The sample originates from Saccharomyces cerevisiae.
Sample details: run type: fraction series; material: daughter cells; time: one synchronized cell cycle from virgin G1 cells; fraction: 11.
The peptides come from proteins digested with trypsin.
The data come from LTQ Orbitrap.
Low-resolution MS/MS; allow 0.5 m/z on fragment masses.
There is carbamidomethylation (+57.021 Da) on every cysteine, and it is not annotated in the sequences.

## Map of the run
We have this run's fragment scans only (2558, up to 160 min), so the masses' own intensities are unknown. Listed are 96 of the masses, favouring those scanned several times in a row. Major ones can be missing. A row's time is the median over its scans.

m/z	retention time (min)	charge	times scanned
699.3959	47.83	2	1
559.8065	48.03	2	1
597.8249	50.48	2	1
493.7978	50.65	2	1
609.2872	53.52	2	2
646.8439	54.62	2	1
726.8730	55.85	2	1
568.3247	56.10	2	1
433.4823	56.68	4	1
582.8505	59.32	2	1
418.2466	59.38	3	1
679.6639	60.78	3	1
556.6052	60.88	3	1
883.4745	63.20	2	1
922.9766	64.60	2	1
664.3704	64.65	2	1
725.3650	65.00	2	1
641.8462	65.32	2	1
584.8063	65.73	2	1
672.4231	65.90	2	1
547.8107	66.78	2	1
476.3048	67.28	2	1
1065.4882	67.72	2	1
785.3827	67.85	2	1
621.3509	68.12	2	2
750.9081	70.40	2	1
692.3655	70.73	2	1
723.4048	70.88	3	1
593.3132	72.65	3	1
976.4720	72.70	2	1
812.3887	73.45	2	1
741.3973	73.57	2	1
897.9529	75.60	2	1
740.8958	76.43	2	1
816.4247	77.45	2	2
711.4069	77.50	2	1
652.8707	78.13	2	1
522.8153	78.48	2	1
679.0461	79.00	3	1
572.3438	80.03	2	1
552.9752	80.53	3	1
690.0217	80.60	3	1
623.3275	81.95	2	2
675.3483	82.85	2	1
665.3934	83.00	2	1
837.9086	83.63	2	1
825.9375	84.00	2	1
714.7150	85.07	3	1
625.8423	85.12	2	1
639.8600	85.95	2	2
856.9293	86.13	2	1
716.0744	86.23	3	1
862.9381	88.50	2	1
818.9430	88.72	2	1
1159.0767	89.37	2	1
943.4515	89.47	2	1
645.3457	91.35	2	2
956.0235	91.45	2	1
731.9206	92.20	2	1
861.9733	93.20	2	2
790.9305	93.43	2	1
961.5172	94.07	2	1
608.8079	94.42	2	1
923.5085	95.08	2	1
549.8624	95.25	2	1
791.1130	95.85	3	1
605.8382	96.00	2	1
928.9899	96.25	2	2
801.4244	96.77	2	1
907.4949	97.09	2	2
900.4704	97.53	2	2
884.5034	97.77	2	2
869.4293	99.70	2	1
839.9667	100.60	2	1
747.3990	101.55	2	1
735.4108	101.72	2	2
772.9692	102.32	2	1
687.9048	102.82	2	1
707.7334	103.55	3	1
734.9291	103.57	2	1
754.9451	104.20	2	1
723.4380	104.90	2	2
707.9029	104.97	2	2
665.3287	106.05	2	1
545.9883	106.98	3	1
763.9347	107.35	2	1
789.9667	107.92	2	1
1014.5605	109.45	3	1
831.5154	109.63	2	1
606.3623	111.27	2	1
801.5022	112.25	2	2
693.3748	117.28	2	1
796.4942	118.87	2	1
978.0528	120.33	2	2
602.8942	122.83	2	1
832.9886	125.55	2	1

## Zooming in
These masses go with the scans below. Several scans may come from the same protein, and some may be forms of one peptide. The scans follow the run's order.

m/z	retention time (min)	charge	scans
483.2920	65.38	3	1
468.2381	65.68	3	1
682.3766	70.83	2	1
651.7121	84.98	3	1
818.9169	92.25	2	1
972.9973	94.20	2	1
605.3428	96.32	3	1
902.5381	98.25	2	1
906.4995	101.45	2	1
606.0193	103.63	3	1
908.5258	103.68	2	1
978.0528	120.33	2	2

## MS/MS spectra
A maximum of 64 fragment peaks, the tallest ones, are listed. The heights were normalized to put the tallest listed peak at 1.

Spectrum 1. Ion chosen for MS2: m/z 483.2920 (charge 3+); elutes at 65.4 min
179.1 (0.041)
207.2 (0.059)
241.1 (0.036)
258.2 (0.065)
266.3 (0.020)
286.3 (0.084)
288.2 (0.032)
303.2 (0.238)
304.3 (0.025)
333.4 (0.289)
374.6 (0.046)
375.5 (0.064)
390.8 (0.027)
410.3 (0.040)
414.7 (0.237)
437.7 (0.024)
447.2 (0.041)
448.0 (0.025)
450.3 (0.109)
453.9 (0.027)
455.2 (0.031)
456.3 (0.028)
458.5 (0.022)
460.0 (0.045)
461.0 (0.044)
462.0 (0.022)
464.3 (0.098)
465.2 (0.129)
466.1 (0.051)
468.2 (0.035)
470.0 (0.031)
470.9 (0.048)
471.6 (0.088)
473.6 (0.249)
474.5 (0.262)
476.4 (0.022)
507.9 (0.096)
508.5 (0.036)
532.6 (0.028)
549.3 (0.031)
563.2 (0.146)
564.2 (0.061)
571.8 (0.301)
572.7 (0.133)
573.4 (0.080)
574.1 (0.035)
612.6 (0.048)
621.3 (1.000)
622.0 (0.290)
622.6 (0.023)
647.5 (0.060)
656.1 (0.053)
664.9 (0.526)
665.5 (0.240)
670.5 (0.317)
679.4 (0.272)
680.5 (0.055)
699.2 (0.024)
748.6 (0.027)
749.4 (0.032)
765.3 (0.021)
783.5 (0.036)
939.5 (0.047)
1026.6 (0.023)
What each peak is:
507.9: y4
621.3: y5
622.0: b6
414.7: b8++
470.0: b5-H2O
Interpretation: SVDADK(+6.02)AK(+6.02)INQLK(+6.02), fairly high, 85%
Protein: Nuclear segregation protein BFR1 (BFR1, P38934)

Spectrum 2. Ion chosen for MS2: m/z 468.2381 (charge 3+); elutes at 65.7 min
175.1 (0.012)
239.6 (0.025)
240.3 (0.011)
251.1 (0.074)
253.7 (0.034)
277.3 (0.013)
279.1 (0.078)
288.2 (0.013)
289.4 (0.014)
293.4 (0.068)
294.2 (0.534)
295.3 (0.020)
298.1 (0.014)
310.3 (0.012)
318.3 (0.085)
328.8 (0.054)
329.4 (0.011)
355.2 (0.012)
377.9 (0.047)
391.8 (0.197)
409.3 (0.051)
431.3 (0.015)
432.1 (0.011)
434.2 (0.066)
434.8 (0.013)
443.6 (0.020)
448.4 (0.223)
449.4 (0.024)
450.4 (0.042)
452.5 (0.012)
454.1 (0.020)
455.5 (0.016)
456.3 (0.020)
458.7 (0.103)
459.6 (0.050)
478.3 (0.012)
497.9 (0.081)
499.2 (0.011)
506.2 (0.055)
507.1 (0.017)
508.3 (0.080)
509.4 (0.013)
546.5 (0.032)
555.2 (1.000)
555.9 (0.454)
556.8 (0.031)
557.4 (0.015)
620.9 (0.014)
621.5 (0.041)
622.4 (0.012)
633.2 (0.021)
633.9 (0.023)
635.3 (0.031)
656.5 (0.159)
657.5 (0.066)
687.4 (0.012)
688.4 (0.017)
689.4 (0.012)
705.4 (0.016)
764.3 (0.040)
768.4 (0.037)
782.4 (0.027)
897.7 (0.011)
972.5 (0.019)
What each peak is:
294.2: y2
409.3: y3
508.3: y4
621.5: y5
768.4: y6
633.2: y10++
506.2: b4
253.7: b4++
635.3: b5
318.3: b5++
782.4: b6
391.8: b6++
448.4: b7++
497.9: b8++
555.2: b9++
764.3: b6-H2O
507.1: b4 M+1
509.4: y4 M+1
622.4: y5 M+1
Interpretation: HCAHEFIVDLR(+6.02), high, 99%
Protein: Glycine dehydrogenase (decarboxylating), mitochondrial (GCV2, P49095)

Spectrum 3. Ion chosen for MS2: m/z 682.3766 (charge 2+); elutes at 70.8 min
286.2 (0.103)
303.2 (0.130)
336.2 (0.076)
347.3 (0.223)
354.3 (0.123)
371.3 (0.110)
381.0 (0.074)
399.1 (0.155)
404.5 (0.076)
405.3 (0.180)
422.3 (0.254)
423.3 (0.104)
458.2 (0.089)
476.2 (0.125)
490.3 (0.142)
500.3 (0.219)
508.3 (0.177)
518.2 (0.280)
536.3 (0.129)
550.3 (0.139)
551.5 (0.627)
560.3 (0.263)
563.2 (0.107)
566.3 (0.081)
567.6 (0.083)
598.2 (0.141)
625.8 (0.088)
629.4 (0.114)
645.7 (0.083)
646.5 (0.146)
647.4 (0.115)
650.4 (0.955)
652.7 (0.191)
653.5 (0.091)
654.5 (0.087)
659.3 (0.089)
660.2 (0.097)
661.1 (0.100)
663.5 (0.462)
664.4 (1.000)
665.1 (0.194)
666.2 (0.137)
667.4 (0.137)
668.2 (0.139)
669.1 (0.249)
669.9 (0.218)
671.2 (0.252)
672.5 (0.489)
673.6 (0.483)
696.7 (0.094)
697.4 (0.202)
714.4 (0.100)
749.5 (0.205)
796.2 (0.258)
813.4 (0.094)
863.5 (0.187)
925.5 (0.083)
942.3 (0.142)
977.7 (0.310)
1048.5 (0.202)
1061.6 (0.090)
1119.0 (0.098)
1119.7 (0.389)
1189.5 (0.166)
What each peak is:
422.3: y3
551.5: y4
650.4: y5
749.5: y6
863.5: y7
977.7: y8
1048.5: y9
1119.7: y10
560.3: y10++
625.8: y11++
714.4: b7
813.4: b8
404.5: y3-H2O
405.3: y3-NH3
697.4: b7-NH3
925.5: b9-NH3
Interpretation: IMAANNVVELQR(+6.02), high, 99%
Protein: Sorting nexin MVP1 (MVP1, P40959)

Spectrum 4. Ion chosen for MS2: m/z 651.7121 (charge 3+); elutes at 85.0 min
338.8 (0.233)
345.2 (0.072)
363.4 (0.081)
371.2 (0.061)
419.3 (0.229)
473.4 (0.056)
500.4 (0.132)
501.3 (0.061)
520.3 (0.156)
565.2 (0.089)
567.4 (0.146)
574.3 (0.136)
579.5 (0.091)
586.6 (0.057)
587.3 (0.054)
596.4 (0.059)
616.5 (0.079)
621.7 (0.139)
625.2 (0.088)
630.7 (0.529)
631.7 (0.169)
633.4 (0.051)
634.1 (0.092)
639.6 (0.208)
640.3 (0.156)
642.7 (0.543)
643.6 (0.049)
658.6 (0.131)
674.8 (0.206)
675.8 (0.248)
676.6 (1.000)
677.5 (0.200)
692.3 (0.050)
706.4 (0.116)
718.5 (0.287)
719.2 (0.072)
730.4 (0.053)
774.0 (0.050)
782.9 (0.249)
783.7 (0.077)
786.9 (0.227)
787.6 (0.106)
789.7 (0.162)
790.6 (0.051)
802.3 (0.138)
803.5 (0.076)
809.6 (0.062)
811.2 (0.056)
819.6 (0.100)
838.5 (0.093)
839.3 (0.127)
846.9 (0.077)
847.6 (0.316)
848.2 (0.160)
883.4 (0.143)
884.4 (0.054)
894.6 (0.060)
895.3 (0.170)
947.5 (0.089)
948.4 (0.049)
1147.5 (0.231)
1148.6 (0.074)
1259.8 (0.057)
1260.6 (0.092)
What each peak is:
640.3: b11++
630.7: b11-H2O++ or y10-NH3++
838.5: y6 or b14++
Interpretation: RGRPPIIDLPYIQRMK, medium, 75%
Protein: Chromatin structure-remodeling complex subunit RSC2 (RSC2, Q06488), if the peptide is right

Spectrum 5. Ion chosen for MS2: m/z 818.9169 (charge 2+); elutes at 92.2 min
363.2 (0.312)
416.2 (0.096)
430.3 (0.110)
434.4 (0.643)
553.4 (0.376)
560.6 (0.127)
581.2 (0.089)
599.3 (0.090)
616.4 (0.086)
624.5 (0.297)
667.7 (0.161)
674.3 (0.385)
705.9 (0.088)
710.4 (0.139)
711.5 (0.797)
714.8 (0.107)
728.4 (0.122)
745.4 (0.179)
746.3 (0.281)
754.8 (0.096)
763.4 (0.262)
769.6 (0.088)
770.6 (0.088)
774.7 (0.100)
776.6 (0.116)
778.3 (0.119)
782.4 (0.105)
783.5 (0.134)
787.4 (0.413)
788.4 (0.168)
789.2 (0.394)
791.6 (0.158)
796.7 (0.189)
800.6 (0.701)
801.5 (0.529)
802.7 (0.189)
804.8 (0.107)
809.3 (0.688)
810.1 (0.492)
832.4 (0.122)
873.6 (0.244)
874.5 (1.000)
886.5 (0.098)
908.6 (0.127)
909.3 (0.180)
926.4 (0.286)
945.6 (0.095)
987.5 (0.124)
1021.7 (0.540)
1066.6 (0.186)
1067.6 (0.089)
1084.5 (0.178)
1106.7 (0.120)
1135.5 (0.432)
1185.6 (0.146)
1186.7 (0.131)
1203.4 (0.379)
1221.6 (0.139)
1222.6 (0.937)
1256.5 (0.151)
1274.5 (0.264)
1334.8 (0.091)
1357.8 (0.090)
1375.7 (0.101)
What each peak is:
553.4: y5
624.5: y6
711.5: y7
874.5: y8
1021.7: y9
1135.5: y10
1222.6: y11
769.6: y14++
616.4: b6
763.4: b7
926.4: b8
1084.5: b10
599.3: b6-NH3
745.4: b7-H2O
746.3: b7-NH3
1066.6: b10-H2O
1067.6: b10-H2O M+1
Interpretation: VSDISNFYSALATSR(+6.02), high, 99%
Protein: E3 ubiquitin-protein ligase TOM1 (TOM1, Q03280)

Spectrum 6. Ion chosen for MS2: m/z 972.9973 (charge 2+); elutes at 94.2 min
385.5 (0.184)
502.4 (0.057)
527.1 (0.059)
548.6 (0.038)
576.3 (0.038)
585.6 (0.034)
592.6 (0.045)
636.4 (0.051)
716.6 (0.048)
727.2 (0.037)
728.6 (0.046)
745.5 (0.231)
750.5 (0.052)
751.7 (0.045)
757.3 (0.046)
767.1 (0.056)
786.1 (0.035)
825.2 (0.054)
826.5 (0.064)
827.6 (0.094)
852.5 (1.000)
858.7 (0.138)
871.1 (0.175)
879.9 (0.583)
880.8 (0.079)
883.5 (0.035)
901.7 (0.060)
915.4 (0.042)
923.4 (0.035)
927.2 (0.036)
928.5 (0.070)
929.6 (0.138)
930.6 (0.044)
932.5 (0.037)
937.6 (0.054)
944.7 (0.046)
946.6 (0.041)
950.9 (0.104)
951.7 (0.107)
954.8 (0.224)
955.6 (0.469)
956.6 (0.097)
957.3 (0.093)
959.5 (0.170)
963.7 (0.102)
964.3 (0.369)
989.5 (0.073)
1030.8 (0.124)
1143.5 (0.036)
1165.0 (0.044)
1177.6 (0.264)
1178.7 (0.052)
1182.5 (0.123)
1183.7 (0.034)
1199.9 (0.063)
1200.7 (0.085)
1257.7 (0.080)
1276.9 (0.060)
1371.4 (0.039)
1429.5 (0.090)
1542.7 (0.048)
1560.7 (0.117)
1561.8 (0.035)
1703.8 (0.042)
What each peak is:
385.5: y3
585.6: y5
745.5: y6
858.7: y7
959.5: y8
1030.8: y9
1257.7: y11
879.9: y16++
915.4: b9
1200.7: b12
1560.7: b15
728.6: y6-NH3
871.1: y16-H2O++
1182.5: b12-H2O
964.3: precursor-H2O++
1561.8: b15 M+1
Interpretation: VSPMTGDNLATICSLPLR, high, 99%
Protein: Xylulose kinase (XKS1, P42826)

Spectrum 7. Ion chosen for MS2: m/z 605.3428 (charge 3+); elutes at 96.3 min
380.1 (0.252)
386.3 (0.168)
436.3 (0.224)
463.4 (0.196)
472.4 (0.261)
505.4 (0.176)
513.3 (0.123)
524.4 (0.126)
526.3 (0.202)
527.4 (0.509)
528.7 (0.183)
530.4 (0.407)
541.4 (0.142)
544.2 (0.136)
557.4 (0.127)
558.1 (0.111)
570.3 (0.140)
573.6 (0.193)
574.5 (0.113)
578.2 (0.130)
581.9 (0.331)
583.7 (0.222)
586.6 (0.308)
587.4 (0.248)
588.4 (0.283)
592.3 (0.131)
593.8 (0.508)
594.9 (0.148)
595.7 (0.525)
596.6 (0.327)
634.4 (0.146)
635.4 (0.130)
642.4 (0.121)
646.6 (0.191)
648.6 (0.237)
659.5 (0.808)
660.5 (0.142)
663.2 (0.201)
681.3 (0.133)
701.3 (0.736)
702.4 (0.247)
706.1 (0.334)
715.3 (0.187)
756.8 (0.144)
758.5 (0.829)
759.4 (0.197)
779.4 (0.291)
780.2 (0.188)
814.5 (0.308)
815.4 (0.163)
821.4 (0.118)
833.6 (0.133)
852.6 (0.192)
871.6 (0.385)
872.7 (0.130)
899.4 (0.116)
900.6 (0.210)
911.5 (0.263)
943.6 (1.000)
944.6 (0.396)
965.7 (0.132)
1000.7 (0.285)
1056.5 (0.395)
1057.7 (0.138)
What each peak is:
530.4: y4
659.5: y5
758.5: y6
871.6: y7
436.3: y7++
1000.7: y8
557.4: y9++
715.3: y12++
386.3: b3
588.4: b5
701.3: b6
814.5: b7
943.6: b8
472.4: b8++
756.8: b13++
642.4: y5-NH3
570.3: b5-H2O
660.5: y5 M+1
702.4: b6 M+1
759.4: y6 M+1
815.4: b7 M+1
872.7: y7 M+1
944.6: b8 M+1
Interpretation: RNDTTLLEIVENLKR, high, 99%
Protein: NAD-specific glutamate dehydrogenase (GDH2, P33327)

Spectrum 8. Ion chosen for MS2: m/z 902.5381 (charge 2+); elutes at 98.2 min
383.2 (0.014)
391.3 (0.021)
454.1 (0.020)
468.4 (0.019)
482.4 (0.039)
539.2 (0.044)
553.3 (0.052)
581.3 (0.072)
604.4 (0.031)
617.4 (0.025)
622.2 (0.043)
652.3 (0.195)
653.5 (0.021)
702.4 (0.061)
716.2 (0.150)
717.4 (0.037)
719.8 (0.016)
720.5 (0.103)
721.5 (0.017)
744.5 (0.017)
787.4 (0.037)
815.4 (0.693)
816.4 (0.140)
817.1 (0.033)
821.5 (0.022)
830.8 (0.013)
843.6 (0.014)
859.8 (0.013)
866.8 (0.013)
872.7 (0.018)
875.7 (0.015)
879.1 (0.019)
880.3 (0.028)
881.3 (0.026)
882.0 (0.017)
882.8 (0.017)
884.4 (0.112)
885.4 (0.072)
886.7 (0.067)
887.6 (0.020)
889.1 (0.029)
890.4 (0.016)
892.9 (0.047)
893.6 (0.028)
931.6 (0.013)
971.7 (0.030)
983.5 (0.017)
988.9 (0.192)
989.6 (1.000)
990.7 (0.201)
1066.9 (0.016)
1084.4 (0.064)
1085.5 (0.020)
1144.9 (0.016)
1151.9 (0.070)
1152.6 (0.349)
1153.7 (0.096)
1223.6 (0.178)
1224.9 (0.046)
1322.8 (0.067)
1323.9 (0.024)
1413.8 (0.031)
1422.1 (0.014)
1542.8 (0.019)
What each peak is:
720.5: y6
821.5: y7
989.6: y9
1152.6: y10
1223.6: y11
1322.8: y12
482.4: b5
581.3: b6
652.3: b7
815.4: b8
983.5: b10
1084.4: b11
971.7: y9-H2O
553.3: a6
884.4: a9
653.5: b7 M+1
721.5: y6 M+1
816.4: b8 M+1
990.7: y9 M+1
1085.5: b11 M+1
1153.7: y10 M+1
1323.9: y12 M+1
Interpretation: IAVVVVAYPATPLIESR(+6.02), high, 99%
Protein: Serine palmitoyltransferase 2 (LCB2, P40970)

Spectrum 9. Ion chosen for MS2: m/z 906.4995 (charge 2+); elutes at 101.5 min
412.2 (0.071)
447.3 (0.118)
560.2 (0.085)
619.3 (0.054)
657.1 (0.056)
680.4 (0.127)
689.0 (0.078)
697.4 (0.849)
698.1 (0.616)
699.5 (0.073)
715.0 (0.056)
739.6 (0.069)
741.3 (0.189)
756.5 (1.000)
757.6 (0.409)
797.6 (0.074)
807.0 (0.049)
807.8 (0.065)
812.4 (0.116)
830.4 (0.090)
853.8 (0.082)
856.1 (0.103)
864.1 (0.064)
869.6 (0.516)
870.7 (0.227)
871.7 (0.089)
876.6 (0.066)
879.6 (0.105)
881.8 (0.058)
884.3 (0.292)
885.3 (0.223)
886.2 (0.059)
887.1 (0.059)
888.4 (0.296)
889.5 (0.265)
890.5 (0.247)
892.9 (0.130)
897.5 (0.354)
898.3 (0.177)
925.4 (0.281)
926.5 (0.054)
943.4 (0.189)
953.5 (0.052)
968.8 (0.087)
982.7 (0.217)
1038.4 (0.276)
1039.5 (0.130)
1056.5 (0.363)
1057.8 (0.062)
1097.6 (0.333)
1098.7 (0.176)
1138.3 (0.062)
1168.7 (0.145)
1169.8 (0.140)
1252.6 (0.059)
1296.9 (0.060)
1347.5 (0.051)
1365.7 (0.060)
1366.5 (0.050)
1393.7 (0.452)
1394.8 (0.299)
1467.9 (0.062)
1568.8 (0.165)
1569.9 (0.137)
What each peak is:
447.3: y4
560.2: y5
756.5: y7
869.6: y8
982.7: y9
1097.6: y10
1168.7: y11
1296.9: y12
1393.7: y13
741.3: y14++
830.4: b8
943.4: b9
1056.5: b10
1252.6: b12
1365.7: b13
739.6: y7-NH3
797.6: y15-H2O++
812.4: b8-H2O
925.4: b9-H2O
1038.4: b10-H2O
697.4: y13++ or b7-H2O
897.5: precursor-H2O++
757.6: y7 M+1
870.7: y8 M+1
1098.7: y10 M+1
1366.5: b13 M+1
1394.8: y13 M+1
Interpretation: ISMSPQADILPVINSVK, high, 99%
Protein: Protein HIR2 (HIR2, P32480)

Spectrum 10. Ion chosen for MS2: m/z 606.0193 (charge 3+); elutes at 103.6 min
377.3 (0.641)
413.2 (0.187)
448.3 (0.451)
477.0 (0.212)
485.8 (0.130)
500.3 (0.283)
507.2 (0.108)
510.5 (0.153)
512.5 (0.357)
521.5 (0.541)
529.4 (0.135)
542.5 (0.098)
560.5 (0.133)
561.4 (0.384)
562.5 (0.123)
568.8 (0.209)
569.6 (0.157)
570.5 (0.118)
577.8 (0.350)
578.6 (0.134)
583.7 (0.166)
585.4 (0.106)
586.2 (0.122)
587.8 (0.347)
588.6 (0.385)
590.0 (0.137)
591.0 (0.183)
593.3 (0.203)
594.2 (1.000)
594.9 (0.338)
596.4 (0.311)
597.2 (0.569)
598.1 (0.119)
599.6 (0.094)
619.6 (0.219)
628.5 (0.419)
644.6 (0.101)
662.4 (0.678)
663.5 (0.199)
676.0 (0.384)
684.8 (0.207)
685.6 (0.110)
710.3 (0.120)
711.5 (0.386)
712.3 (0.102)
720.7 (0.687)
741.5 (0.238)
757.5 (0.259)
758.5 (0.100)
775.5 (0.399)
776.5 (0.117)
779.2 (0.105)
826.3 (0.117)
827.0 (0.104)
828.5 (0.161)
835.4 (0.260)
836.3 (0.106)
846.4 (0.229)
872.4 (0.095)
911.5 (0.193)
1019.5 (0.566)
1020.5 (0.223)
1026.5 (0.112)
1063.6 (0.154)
What each peak is:
377.3: y3
448.3: y4
561.4: y5
662.4: y6
775.5: y7
846.4: y8
594.9: y11++
741.5: b7
485.8: b9++
521.5: b10++
577.8: b11++
628.5: b12++
720.7: b14++
757.5: y7-H2O
477.0: b9-H2O++
512.5: b10-H2O++
619.6: b12-H2O++
711.5: b14-H2O++
562.5: y5 M+1
663.5: y6 M+1
758.5: y7-H2O M+1
776.5: y7 M+1
Interpretation: KLEGSILTQALTLATEK, high, 99%
Protein: U3 small nucleolar RNA-associated protein 10 (UTP10, P42945)

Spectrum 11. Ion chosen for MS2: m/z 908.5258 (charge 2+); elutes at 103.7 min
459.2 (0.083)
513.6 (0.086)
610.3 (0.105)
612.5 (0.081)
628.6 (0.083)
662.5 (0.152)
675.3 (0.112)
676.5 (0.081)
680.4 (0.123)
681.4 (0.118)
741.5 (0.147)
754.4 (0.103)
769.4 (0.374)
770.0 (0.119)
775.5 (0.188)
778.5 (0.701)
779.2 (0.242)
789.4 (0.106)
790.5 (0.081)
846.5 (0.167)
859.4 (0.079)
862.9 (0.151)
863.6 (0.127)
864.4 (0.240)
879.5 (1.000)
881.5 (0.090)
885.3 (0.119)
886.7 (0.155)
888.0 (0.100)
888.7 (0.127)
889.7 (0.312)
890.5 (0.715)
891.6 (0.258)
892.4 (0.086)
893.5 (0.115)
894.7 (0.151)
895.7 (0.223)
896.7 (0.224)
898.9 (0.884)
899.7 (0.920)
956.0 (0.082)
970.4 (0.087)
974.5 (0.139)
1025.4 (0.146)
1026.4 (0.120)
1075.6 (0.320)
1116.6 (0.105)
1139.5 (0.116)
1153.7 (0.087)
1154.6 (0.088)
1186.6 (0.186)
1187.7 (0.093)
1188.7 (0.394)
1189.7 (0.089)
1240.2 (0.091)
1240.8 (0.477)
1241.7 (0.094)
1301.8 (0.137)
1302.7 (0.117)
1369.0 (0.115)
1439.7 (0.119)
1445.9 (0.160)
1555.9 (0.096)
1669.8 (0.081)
The same neutral mass as scan 10, in a different charge state and at about the same time. Shared peaks include that scan's b7, y6, y7 and y8.
What each peak is:
662.5: y6
775.5: y7
846.5: y8
974.5: y9
1075.6: y10
1188.7: y11
1301.8: y12
1445.9: y14
741.5: b7
970.4: b9
1154.6: b11
1439.7: b14
610.3: b6-H2O
628.6: b12++ or b6
899.7: precursor-H2O++
1189.7: y11 M+1
1302.7: y12 M+1
Interpretation: KLEGSILTQALTLATEK, high, 99%
Protein: U3 small nucleolar RNA-associated protein 10 (UTP10, P42945)

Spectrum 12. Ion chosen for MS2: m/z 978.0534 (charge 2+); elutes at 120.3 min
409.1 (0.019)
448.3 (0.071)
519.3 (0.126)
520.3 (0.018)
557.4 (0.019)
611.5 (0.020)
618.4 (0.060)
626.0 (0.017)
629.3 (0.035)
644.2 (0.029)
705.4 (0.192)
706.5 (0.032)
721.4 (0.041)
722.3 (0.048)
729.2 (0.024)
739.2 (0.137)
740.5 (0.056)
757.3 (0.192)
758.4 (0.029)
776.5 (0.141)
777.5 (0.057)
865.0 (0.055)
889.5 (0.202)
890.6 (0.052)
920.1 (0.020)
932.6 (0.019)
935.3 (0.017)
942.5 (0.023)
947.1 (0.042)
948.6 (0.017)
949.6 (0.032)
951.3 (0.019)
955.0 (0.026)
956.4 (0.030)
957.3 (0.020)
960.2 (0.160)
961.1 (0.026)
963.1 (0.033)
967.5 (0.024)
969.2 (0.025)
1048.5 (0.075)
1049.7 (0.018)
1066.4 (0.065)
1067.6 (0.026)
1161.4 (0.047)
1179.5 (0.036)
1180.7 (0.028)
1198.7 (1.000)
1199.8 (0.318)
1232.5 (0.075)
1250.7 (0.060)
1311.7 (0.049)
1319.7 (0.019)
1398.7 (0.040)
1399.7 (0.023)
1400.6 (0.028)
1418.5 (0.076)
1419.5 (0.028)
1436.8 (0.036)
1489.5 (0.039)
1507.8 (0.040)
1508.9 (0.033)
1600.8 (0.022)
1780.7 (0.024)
What each peak is:
448.3: y3
519.3: y4
618.4: y5
705.4: y6
776.5: y7
889.5: y8
1198.7: y11
1311.7: y12
1398.7: y13
1600.8: y15
865.0: y16++
557.4: b5
644.2: b6
967.5: b9
1250.7: b12
1436.8: b14
1507.8: b15
740.5: b7-NH3
949.6: b9-H2O
1319.7: b13-H2O
757.3: b7 or y14++
969.2: precursor-H2O++
520.3: y4 M+1
706.5: y6 M+1
777.5: y7 M+1
890.6: y8 M+1
1199.8: y11 M+1
1399.7: y13 M+1
1508.9: b15 M+1
Interpretation: LIQSDSIPLVLASVACIR, high, 99%
Protein: Vacuolar protein 8 (VAC8, P39968)

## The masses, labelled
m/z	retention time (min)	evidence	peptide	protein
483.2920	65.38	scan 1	SVDADK(+6.02)AK(+6.02)INQLK(+6.02)	BFR1
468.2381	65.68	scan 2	HCAHEFIVDLR(+6.02)	GCV2
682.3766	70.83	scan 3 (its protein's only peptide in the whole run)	IMAANNVVELQR(+6.02)	MVP1 (rests on one peptide)
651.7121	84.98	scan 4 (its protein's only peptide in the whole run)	RGRPPIIDLPYIQRMK (uncertain)	RSC2, if the peptide is right (rests on one peptide)
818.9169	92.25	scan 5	VSDISNFYSALATSR(+6.02)	TOM1
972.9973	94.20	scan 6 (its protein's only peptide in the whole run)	VSPMTGDNLATICSLPLR	XKS1 (rests on one peptide)
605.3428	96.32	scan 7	RNDTTLLEIVENLKR	GDH2
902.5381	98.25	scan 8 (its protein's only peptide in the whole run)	IAVVVVAYPATPLIESR(+6.02)	LCB2 (rests on one peptide)
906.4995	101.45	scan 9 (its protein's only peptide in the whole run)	ISMSPQADILPVINSVK	HIR2 (rests on one peptide)
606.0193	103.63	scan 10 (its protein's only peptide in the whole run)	KLEGSILTQALTLATEK	UTP10 (rests on one peptide)
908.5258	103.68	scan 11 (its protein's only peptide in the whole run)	KLEGSILTQALTLATEK	UTP10 (rests on one peptide)
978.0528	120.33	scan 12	LIQSDSIPLVLASVACIR	VAC8